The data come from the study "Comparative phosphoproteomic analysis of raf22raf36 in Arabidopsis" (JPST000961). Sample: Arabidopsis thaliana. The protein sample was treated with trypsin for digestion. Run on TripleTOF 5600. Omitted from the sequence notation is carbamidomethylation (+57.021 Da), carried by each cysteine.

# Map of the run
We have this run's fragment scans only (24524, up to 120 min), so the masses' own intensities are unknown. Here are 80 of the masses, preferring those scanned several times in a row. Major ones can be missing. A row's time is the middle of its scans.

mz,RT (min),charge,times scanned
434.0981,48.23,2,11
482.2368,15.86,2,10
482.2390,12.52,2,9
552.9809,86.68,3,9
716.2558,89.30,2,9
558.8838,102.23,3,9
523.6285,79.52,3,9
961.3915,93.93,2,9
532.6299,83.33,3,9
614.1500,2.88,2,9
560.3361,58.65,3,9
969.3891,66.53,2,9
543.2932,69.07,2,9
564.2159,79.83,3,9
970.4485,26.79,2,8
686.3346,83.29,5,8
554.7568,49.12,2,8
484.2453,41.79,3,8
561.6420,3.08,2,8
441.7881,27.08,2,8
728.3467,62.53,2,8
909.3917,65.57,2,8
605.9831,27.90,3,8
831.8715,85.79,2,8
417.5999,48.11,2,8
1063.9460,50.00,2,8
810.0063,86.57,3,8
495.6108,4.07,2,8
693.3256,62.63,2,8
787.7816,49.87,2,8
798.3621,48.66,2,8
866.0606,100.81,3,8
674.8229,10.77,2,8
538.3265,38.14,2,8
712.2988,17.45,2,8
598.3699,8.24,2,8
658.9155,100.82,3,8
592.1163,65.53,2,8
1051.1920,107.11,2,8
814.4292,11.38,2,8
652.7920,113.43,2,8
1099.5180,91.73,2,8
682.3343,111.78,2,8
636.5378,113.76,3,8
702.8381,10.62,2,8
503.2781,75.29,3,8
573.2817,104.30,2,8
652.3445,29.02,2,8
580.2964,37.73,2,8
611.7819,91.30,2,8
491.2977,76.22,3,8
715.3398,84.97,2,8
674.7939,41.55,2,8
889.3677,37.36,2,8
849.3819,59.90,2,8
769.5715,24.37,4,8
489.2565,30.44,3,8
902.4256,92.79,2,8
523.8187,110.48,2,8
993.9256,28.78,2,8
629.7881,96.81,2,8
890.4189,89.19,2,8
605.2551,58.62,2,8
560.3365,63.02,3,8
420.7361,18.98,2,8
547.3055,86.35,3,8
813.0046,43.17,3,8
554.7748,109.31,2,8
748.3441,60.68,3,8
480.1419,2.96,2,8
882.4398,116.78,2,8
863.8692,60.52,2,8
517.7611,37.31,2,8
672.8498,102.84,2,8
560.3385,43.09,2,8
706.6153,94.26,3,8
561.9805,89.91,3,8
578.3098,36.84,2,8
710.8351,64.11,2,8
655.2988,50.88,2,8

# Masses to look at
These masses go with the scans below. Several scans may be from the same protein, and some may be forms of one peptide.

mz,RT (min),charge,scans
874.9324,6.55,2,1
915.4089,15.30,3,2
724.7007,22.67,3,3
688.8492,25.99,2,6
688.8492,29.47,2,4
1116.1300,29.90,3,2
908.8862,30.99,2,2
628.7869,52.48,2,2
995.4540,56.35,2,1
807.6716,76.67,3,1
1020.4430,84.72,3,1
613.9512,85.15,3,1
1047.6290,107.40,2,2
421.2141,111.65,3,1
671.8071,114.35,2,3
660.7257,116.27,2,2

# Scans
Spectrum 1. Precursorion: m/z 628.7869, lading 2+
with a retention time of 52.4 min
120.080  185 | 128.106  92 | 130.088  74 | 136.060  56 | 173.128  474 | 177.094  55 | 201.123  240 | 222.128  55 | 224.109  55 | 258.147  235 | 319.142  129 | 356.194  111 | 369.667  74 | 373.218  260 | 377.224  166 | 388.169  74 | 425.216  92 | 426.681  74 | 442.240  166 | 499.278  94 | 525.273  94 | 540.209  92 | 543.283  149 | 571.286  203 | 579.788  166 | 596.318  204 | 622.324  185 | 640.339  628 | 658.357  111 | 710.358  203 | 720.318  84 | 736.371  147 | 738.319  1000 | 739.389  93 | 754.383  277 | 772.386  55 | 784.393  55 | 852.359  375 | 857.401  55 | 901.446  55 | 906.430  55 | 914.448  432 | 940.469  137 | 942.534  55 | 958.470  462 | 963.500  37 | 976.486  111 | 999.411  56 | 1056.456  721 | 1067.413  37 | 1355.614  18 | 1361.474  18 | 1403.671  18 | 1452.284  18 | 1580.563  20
Hits: {"SIGFNPTS(+79.97)PTR": "very high, 99%"}
Protein: CBS domain-containing protein CBSX6 (CBSX6, Q8GZA4)
Interpreted peaks: 120.080 = immonium F; 173.128 = a2; 201.123 = b2; 258.147 = b3; 319.142 = internal GFN; 356.194 = y3-NH3; 369.667 = y6++; 373.218 = y3; 426.681 = y7++; 442.240 = y4-H3PO4; 540.209 = y4; 543.283 = y5-H3PO4; 579.788 = prec-H3PO4++; 640.339 = y6-H3PO4; 720.318 = y6-H2O; 738.319 = y6; 754.383 = y7-H3PO4; 852.359 = y7; 901.446 = y8-H3PO4; 958.470 = y9-H3PO4; 999.411 = y8; 1056.456 = y9

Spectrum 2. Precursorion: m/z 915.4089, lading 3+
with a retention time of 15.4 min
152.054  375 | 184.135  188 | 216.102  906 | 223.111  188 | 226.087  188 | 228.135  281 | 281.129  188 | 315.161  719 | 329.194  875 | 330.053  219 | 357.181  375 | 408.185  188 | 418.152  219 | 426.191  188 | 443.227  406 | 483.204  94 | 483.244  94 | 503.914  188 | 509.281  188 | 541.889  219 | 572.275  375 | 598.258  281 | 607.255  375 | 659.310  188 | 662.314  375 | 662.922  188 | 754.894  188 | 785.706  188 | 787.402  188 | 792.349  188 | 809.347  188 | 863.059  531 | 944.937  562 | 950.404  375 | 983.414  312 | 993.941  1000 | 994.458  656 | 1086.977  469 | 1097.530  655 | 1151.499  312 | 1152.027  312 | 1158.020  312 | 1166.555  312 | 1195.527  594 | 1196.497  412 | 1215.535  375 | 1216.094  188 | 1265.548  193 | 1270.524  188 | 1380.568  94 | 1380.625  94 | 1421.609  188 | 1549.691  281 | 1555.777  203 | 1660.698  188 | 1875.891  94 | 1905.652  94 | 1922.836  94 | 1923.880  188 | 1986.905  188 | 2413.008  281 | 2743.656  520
Hits: {"SQVQESVSNDTM(+15.99)VKPDSSTTPT(+79.97)PGR": "high, 95%"}
Protein: Phototropin-2 (PHOT2, P93025)
Interpreted peaks: 216.102 = b2; 228.135 = internal QV; 315.161 = b3; 329.194 = y3; 357.181 = internal VQE; 418.152 = internal SNDT; 426.191 = b4-NH3; 443.227 = b4; 483.204 = y9-H2O++; 509.281 = y5-H3PO4; 572.275 = b5; 598.258 = y11++; 607.255 = y5; 659.310 = b6; 662.314 = y12++; 792.349 = y7-NH3; 809.347 = y7; 944.937 = y18-H3PO4++; 950.404 = y17++; 983.414 = y9; 993.941 = y18++; 994.458 = y19-H3PO4++; 1086.977 = y20++; 1097.530 = y11-H3PO4; 1151.499 = y21++; 1166.555 = y22-H3PO4++; 1195.527 = y11; 1215.535 = y22++; 1216.094 = y23-H3PO4++; 1421.609 = b13; 1549.691 = b14; 1922.836 = y18-CH4SO; 1986.905 = y18; 2413.008 = y22-NH3

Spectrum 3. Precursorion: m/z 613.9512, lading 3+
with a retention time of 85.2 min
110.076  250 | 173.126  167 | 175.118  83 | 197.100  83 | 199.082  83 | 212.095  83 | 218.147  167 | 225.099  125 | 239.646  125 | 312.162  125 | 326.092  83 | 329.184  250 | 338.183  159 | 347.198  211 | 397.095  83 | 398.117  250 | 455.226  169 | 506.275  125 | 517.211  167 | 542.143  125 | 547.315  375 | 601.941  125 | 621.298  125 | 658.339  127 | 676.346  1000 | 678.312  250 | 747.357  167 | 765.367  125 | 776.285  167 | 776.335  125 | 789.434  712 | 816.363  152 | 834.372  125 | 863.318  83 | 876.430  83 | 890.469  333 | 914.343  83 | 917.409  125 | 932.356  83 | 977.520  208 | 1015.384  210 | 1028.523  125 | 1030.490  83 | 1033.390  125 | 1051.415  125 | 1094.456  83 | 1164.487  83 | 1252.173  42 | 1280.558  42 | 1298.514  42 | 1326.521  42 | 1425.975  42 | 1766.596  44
Hits: {"HSLS(+79.97)VDGSSTLESIEAK": "very high, 98%"}
Protein: bZIP transcription factor 18 (BZIP18, O22873)
Interpreted peaks: 197.100 = a2; 218.147 = y2; 225.099 = b2; 329.184 = y3-H2O; 338.183 = b3; 347.198 = y3; 506.275 = b5-H3PO4; 517.211 = b10-H2O++; 547.315 = y5; 621.298 = b6-H3PO4; 658.339 = y6-H2O; 676.346 = y6; 678.312 = b7-H3PO4; 747.357 = b14++; 765.367 = b8-H3PO4; 776.285 = b7; 789.434 = y7; 863.318 = b8; 890.469 = y8; 932.356 = b9-H2O; 977.520 = y9; 1033.390 = b10-H2O; 1051.415 = b10; 1164.487 = b11

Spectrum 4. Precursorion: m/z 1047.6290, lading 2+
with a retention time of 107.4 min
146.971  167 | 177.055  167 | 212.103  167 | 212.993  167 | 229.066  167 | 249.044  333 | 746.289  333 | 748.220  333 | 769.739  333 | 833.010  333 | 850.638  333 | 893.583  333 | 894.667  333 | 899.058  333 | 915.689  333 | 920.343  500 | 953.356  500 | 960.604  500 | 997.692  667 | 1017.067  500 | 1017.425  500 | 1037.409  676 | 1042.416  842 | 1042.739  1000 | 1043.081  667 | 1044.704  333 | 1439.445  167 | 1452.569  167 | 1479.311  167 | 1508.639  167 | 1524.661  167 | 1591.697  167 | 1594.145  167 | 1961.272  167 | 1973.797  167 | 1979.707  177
Hits: not identified

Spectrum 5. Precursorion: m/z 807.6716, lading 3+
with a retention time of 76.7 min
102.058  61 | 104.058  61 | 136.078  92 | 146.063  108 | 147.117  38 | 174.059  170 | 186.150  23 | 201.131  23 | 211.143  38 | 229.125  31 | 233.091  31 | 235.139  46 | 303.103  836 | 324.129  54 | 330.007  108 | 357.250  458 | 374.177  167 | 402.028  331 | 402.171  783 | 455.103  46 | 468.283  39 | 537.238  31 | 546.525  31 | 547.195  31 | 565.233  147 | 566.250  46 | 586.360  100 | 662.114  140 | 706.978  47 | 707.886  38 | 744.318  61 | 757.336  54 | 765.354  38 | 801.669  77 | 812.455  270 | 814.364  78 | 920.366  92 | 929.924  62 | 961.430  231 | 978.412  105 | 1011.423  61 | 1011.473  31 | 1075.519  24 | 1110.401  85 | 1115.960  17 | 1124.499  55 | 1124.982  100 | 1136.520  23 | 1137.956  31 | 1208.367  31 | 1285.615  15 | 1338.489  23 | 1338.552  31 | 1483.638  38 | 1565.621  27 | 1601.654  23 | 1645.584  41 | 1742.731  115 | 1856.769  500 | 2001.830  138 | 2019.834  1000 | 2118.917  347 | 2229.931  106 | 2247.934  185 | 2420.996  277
Hits: {"(+42.01)-MEVYNDDTEM(+15.99)RS(+79.97)PETQPIK": "high, 90%", "(+42.01)-MEVYNDDT(+79.97)EM(+15.99)RSPETQPIK": "very low, 10%"}
Protein: Zinc finger BED domain-containing protein DAYSLEEPER (HAT, Q9M2N5)
Interpreted peaks, taking the likeliest candidate: 102.058 = immonium E; 136.078 = immonium Y; 146.063 = a1; 147.117 = y1; 174.059 = b1; 211.143 = internal PI; 303.103 = b2; 357.250 = y3; 374.177 = a3; 402.171 = b3; 468.283 = y4-NH3; 537.238 = a4; 565.233 = b4; 586.360 = y5; 706.978 = y17+++; 765.354 = y13-H3PO4++; 801.669 = prec-H2O+++; 812.455 = y7; 814.364 = y13++; 920.366 = y15-NH3++; 961.430 = y8-H2O; 1075.519 = y18-H3PO4++; 1115.960 = y18-NH3++; 1124.499 = y18++; 1124.982 = y18++ isotope; 1137.956 = b18++; 1742.731 = y14; 1856.769 = y15; 2001.830 = y16-H2O; 2019.834 = y16; 2118.917 = y17; 2229.931 = y18-H2O; 2247.934 = y18; 2420.996 = prec

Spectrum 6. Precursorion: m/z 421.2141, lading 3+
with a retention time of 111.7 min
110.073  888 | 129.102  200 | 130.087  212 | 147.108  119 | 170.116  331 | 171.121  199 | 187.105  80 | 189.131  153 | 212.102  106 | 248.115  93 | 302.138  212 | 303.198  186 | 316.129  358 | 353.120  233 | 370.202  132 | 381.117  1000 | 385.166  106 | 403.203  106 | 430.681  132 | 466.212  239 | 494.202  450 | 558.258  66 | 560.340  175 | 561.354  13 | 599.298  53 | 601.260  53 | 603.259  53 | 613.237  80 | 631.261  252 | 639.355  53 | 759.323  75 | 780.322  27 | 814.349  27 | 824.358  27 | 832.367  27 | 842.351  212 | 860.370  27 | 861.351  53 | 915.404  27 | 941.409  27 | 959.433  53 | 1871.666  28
Hits: {"EDKEEDIKQK": "low, 60%"}
Protein: LOW protein: zinc finger CCCH domain protein (C24_LOCUS25433, A0A5S9YES9), if the peptide is right
Interpreted peaks: 129.102 = y1-H2O; 130.087 = y1-NH3; 147.108 = y1; 316.129 = b5++; 558.258 = b9++; 603.259 = a5; 613.237 = b5-H2O; 631.261 = b5; 842.351 = b7-NH3

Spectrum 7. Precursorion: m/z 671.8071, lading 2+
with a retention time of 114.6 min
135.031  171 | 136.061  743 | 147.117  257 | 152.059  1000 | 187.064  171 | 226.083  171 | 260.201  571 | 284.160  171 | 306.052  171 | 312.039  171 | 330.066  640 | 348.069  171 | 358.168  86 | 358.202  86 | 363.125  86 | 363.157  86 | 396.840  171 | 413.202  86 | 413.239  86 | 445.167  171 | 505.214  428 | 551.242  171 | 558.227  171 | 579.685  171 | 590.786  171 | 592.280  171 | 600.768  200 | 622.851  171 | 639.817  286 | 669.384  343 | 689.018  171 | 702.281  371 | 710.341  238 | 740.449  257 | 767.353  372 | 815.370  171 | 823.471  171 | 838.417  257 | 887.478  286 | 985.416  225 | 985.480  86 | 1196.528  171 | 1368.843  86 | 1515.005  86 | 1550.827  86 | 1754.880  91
Hits: {"AASQM(+15.99)AGS(+79.97)PSVLK": "moderate, 65%", "AASQM(+15.99)AGSPS(+79.97)VLK": "very low, 30%"}
Protein: Dentin sialophosphoprotein-like protein (T5N23_120, Q9M1S4)
Interpreted peaks, taking the likeliest candidate: 147.117 = y1; 260.201 = y2; 284.160 = internal PSV; 358.168 = b4; 505.214 = b5; 558.227 = b6-H2O; 592.280 = y11-NH3++; 600.768 = y11++; 639.817 = prec-CH4SO++; 669.384 = y7-H3PO4; 702.281 = b8-H3PO4; 710.341 = y6; 740.449 = y8-H3PO4; 767.353 = y7; 838.417 = y8; 887.478 = y9-H3PO4; 985.416 = y9; 1196.528 = b12

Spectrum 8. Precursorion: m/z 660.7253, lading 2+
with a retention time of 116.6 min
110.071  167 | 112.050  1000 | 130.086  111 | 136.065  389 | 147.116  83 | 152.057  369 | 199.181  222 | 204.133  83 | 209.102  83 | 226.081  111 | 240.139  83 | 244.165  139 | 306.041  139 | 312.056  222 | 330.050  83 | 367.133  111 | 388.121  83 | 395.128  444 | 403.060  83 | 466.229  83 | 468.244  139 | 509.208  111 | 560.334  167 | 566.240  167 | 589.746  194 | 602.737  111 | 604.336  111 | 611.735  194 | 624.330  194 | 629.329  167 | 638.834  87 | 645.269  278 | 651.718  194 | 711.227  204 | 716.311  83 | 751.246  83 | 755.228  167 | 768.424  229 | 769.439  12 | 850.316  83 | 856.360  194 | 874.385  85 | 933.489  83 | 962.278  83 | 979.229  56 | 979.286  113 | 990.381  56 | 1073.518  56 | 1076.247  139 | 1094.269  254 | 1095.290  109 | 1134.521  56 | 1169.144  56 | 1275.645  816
Hits: no peptide assigned

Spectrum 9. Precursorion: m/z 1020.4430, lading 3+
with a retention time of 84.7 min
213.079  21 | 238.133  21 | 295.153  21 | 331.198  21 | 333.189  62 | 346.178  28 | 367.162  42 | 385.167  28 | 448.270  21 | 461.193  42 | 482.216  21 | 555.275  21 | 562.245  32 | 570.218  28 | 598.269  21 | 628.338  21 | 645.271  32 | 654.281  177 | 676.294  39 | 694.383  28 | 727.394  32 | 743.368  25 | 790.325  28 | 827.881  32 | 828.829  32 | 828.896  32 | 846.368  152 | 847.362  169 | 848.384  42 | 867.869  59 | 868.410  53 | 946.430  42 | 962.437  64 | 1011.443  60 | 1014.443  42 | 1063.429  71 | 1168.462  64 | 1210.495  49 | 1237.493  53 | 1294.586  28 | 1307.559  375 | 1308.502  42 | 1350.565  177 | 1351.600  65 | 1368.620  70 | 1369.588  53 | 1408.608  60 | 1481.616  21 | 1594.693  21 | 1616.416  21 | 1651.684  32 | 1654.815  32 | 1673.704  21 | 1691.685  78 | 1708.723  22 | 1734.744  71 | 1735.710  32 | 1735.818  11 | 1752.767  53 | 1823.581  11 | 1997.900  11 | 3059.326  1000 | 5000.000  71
Hits: {"VNDQYGRS(+79.97)PASLPDATPFTDGGGGGGGDTGR": "moderate, 65%", "VNDQY(+79.97)GRSPASLPDATPFTDGGGGGGGDTGR": "very low, 25%"}
Protein: AMP deaminase (AMPD, O80452)
Interpreted peaks, taking the likeliest candidate: 333.189 = y3; 346.178 = internal TPF; 367.162 = y9++; 385.167 = internal PDAT; 482.216 = internal PDATP; 562.245 = y6; 645.271 = y15-H2O++; 654.281 = y15++; 676.294 = y8; 790.325 = y10; 827.881 = b16-H3PO4++; 846.368 = y19++; 847.362 = y11; 867.869 = b16-H2O++; 946.430 = y21++; 1014.443 = prec-H2O+++; 1063.429 = y13; 1168.462 = b10; 1210.495 = y14; 1237.493 = b11-H2O; 1307.559 = y15; 1350.565 = b12-H2O; 1351.600 = b12-NH3; 1368.620 = b12; 1408.608 = y16; 1594.693 = y18; 1651.684 = b15; 1654.815 = b16-H3PO4; 1673.704 = y19-H2O; 1691.685 = y19; 1734.744 = b16-H2O; 1735.710 = b16-NH3; 1752.767 = b16; 3059.326 = prec

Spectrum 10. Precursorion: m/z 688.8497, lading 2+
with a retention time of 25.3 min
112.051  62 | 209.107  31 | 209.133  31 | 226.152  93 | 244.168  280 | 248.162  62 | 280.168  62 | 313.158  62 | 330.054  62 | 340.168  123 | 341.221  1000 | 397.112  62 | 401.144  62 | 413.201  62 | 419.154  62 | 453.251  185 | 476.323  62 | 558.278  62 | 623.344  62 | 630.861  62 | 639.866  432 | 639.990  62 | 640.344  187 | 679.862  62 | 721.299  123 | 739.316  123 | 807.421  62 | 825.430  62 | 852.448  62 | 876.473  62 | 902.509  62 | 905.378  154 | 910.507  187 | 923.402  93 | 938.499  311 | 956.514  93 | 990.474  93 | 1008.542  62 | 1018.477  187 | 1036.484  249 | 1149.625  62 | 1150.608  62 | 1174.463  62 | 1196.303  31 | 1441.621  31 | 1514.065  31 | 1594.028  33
Hits: {"RNS(+79.97)ISTPSLPPK": "high, 85%", "RNSIST(+79.97)PSLPPK": "very low, 10%"}
Protein: Kinesin-like protein KIN-14A (KIN14A, Q9LX99)
Interpreted peaks, taking the likeliest candidate: 226.152 = y2-H2O; 244.168 = y2; 340.168 = b3-H3PO4; 341.221 = y3; 453.251 = b4-H3PO4; 639.866 = prec-H3PO4++; 721.299 = b6-H2O; 739.316 = b6; 825.430 = b8-H3PO4; 905.378 = b8-H2O; 923.402 = b8; 938.499 = b9-H3PO4; 1018.477 = b9-H2O; 1036.484 = b9

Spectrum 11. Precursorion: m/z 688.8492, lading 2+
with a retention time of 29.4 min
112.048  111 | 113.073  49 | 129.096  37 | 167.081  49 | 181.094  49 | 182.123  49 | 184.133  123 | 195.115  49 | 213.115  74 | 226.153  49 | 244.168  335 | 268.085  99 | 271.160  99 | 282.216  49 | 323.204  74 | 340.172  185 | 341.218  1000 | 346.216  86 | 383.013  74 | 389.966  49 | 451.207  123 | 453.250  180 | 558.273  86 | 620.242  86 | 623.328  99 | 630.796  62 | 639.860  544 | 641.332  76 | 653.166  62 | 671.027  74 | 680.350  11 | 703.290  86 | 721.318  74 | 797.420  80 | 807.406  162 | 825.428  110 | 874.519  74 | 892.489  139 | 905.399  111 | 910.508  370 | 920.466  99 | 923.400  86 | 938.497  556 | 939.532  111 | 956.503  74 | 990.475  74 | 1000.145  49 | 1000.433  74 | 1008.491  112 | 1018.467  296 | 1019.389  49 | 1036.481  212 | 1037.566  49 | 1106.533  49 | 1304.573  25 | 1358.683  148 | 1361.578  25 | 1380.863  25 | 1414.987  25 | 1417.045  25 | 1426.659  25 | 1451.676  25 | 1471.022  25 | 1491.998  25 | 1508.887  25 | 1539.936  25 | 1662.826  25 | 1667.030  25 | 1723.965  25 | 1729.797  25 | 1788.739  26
Same precursor as scan 10, but 4 min later. Recurring here: that scan's b8, b9, y2 and y3.
Hits: {"RNS(+79.97)ISTPSLPPK": "high, 95%"}
Protein: Kinesin-like protein KIN-14A (KIN14A, Q9LX99)
Interpreted peaks: 195.115 = internal PP; 226.153 = y2-H2O; 244.168 = y2; 271.160 = b2; 323.204 = y3-H2O; 340.172 = b3-H3PO4; 341.218 = y3; 453.250 = b4-H3PO4; 558.273 = b10-H2O++; 620.242 = b5-H2O; 639.860 = prec-H3PO4++; 641.332 = b6-H3PO4; 680.350 = prec-NH3++; 721.318 = b6-H2O; 825.428 = b8-H3PO4; 905.399 = b8-H2O; 923.400 = b8; 938.497 = b9-H3PO4; 939.532 = y9; 1008.491 = a9; 1018.467 = b9-H2O; 1036.481 = b9; 1106.533 = y10

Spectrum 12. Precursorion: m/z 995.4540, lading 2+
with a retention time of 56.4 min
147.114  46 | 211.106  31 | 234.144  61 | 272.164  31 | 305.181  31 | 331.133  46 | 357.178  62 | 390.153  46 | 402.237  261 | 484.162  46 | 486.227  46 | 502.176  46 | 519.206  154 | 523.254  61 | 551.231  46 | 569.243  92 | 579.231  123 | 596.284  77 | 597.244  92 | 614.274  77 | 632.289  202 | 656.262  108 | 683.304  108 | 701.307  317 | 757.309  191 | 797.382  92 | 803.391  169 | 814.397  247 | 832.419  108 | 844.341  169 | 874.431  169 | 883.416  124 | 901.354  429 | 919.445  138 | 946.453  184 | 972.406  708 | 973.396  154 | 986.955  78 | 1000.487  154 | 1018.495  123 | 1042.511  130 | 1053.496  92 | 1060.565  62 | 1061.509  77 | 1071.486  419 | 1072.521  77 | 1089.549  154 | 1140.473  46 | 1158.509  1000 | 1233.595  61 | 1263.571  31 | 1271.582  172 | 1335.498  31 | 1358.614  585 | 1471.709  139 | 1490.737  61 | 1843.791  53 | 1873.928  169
Hits: {"TSSNELSISVAGSTSS(+79.97)PASK": "high, 95%"}
Protein: Protein REDUCED CHLOROPLAST COVERAGE 2 (REC2, F4JKH6)
Interpreted peaks: 147.114 = y1; 234.144 = y2; 305.181 = y3; 357.178 = internal NEL; 390.153 = b4; 402.237 = y4; 502.176 = b5-NH3; 519.206 = b5; 551.231 = y5-H2O; 569.243 = y5; 614.274 = b6-H2O; 632.289 = b6; 656.262 = y6; 701.307 = b7-H2O; 757.309 = y7; 803.391 = y9-H3PO4; 814.397 = b8-H2O; 832.419 = b8; 844.341 = y8; 874.431 = y10-H3PO4; 901.354 = y9; 919.445 = b9; 946.453 = prec-H3PO4++; 972.406 = y10; 973.396 = y10 isotope; 986.955 = prec-NH3++; 1000.487 = b10-H2O; 1018.495 = b10; 1071.486 = y11; 1072.521 = b11-NH3; 1089.549 = b11; 1140.473 = y12-H2O; 1158.509 = y12; 1233.595 = b13; 1271.582 = y13; 1358.614 = y14; 1471.709 = y15; 1843.791 = b19

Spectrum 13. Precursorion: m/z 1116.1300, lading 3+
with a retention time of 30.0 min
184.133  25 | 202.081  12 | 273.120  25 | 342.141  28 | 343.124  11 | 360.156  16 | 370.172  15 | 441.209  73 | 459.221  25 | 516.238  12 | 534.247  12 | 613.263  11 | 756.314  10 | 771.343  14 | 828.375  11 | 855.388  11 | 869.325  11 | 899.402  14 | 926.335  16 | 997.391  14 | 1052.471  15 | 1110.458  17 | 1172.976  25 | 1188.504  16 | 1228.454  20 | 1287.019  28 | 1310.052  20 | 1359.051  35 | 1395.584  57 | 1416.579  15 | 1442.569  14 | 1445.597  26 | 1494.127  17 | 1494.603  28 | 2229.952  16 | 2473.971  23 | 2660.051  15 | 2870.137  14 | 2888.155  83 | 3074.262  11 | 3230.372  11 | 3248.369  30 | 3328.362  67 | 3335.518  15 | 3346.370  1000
Hits: {"SNASVGNGSVEDANTDASEVSKDDAGPAS(+79.97)EEEK": "very high, 99%"}
Protein: WPP domain-containing protein 2 (WPP2, Q9C500)
Interpreted peaks: 202.081 = b2; 273.120 = b3; 342.141 = b4-H2O; 343.124 = b4-NH3; 360.156 = b4; 441.209 = b5-H2O; 459.221 = b5; 516.238 = b6; 534.247 = y4; 613.263 = b7-NH3; 756.314 = b9-H2O; 771.343 = y14++; 828.375 = y8-H3PO4; 855.388 = b10-H2O; 869.325 = y7; 899.402 = y9-H3PO4; 926.335 = y8; 997.391 = y9; 1110.458 = prec-NH3+++; 1172.976 = y22++; 1188.504 = b13; 1228.454 = y23-H2O++; 1287.019 = y24++; 1310.052 = y26-H3PO4++; 1359.051 = y26++; 1395.584 = y28-H3PO4++; 1442.569 = y13; 1494.127 = y29++; 2229.952 = y21; 2473.971 = y23; 2660.051 = y25; 2870.137 = y28-H2O; 2888.155 = y28; 3074.262 = y30; 3346.370 = prec

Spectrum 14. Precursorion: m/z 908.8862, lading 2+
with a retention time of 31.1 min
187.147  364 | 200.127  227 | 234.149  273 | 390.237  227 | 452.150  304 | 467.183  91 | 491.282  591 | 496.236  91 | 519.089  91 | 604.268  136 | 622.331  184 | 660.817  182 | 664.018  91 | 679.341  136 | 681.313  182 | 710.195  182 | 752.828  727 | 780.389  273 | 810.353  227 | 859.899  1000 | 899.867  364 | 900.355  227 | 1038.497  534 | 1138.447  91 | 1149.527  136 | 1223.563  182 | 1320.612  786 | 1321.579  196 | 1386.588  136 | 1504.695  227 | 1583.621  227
Hits: {"TIDS(+79.97)PGQEETGMTGVSK": "high, 95%"}
Protein: Transcription factor Pur-alpha 1 (PURA1, Q9SKZ1)
Interpreted peaks: 187.147 = a2; 234.149 = y2; 390.237 = y4; 491.282 = y5; 496.236 = b5-H3PO4; 622.331 = y6; 660.817 = y13++; 679.341 = y7; 681.313 = b7-H3PO4; 752.828 = y15-H3PO4++; 780.389 = y8; 810.353 = b8-H3PO4; 859.899 = prec-H3PO4++; 899.867 = prec-H2O++; 900.355 = prec-NH3++; 1038.497 = y10; 1138.447 = b10; 1149.527 = y11-NH3; 1223.563 = y12; 1320.612 = y13; 1386.588 = b14-H3PO4; 1504.695 = y15-H3PO4; 1583.621 = b15

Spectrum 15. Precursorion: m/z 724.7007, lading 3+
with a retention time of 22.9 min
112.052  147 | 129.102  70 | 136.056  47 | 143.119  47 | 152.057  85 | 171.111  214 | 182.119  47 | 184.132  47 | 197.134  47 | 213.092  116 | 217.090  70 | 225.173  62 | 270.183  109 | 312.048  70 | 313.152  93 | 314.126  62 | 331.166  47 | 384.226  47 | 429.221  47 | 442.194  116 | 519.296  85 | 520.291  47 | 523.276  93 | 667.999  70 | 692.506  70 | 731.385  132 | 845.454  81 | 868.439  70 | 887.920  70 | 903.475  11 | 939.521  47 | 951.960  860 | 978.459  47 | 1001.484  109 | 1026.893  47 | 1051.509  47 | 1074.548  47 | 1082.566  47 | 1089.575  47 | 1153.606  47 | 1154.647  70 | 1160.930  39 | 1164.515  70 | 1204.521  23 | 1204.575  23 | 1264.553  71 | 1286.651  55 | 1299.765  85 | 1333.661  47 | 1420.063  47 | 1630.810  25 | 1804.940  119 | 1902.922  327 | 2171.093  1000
Hits: {"VAVPDTQPLSNPPRT(+79.97)PM(+15.99)KK": "moderate, 75%", "VAVPDTQPLS(+79.97)NPPRTPM(+15.99)KK": "very low, 15%"}
Protein: Protein KINESIN LIGHT CHAIN-RELATED 1 (KLCR1, O81629)
Interpreted peaks, taking the likeliest candidate: 129.102 = y1-H2O; 143.119 = a2; 171.111 = b2; 270.183 = b3; 442.194 = internal PDTQ; 519.296 = y4; 520.291 = y4 isotope; 667.999 = y17+++; 731.385 = y12++; 903.475 = b9-H2O; 951.960 = y16++; 1001.484 = y17++; 1153.606 = y10-H3PO4; 1164.515 = y9; 1804.940 = y16-H3PO4; 1902.922 = y16

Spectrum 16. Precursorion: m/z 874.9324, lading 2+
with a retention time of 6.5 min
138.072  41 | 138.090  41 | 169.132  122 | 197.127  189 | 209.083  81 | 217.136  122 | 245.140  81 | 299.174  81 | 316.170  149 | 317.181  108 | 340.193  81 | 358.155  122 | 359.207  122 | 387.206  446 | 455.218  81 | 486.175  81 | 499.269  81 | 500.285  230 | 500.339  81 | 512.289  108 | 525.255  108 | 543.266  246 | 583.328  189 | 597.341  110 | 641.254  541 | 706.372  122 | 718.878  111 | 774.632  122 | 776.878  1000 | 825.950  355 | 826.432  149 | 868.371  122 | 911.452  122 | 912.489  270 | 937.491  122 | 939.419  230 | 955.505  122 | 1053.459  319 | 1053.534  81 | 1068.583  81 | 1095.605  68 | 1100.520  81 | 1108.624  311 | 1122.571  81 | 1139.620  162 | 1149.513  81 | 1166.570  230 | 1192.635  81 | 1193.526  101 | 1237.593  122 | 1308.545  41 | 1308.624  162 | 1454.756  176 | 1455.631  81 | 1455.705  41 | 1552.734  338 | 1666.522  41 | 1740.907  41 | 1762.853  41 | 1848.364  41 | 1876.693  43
Hits: {"PVPFAAINANLPETS(+79.97)K": "high, 85%", "PVPFAAINANLPET(+79.97)SK": "very low, 15%"}
Protein: Uncharacterized protein (AN1_LOCUS1855, A0A654EBN1)
Interpreted peaks, taking the likeliest candidate: 169.132 = a2; 197.127 = b2; 299.174 = internal AIN; 316.170 = internal PFA; 317.181 = y3-H3PO4; 340.193 = internal LPE; 387.206 = internal PFAA; 500.285 = internal PFAAI; 512.289 = b5; 543.266 = y5-H3PO4; 583.328 = b6; 641.254 = y5; 776.878 = y14++; 825.950 = prec-H3PO4++; 826.432 = y15++; 868.371 = y7; 939.419 = y8; 955.505 = y9-H3PO4; 1053.459 = y9; 1068.583 = y10-H3PO4; 1108.624 = b11; 1139.620 = y11-H3PO4; 1149.513 = y10-NH3; 1166.570 = y10; 1237.593 = y11; 1308.624 = y12; 1454.756 = y14-H3PO4; 1455.705 = y13; 1552.734 = y14

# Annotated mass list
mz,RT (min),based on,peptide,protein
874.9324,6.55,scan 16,PVPFAAINANLPETS(+79.97)K (site uncertain),Uncharacterized protein (A0A654EBN1)
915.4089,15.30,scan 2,SQVQESVSNDTM(+15.99)VKPDSSTTPT(+79.97)PGR,PHOT2
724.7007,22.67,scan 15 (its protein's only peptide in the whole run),VAVPDTQPLSNPPRT(+79.97)PM(+15.99)KK (site uncertain),KLCR1 (rests on one peptide)
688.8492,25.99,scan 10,RNS(+79.97)ISTPSLPPK (site uncertain),KIN14A
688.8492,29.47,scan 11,RNS(+79.97)ISTPSLPPK,KIN14A
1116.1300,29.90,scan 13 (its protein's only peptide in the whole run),SNASVGNGSVEDANTDASEVSKDDAGPAS(+79.97)EEEK,WPP2 (rests on one peptide)
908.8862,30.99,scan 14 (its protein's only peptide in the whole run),TIDS(+79.97)PGQEETGMTGVSK,PURA1 (rests on one peptide)
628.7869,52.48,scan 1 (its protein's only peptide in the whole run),SIGFNPTS(+79.97)PTR,CBSX6 (rests on one peptide)
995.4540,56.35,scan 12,TSSNELSISVAGSTSS(+79.97)PASK,REC2
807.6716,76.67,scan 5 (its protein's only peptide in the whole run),(+42.01)-MEVYNDDTEM(+15.99)RS(+79.97)PETQPIK (site uncertain),HAT (rests on one peptide)
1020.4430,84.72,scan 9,VNDQYGRS(+79.97)PASLPDATPFTDGGGGGGGDTGR (site uncertain),AMPD
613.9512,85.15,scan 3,HSLS(+79.97)VDGSSTLESIEAK,BZIP18
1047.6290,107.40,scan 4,no label,-
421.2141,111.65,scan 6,EDKEEDIKQK (uncertain),"LOW protein: zinc finger CCCH domain protein (A0A5S9YES9), if the peptide is right"
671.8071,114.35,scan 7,AASQM(+15.99)AGS(+79.97)PSVLK (site uncertain),Dentin sialophosphoprotein-like protein (Q9M1S4)
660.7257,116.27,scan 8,no label,-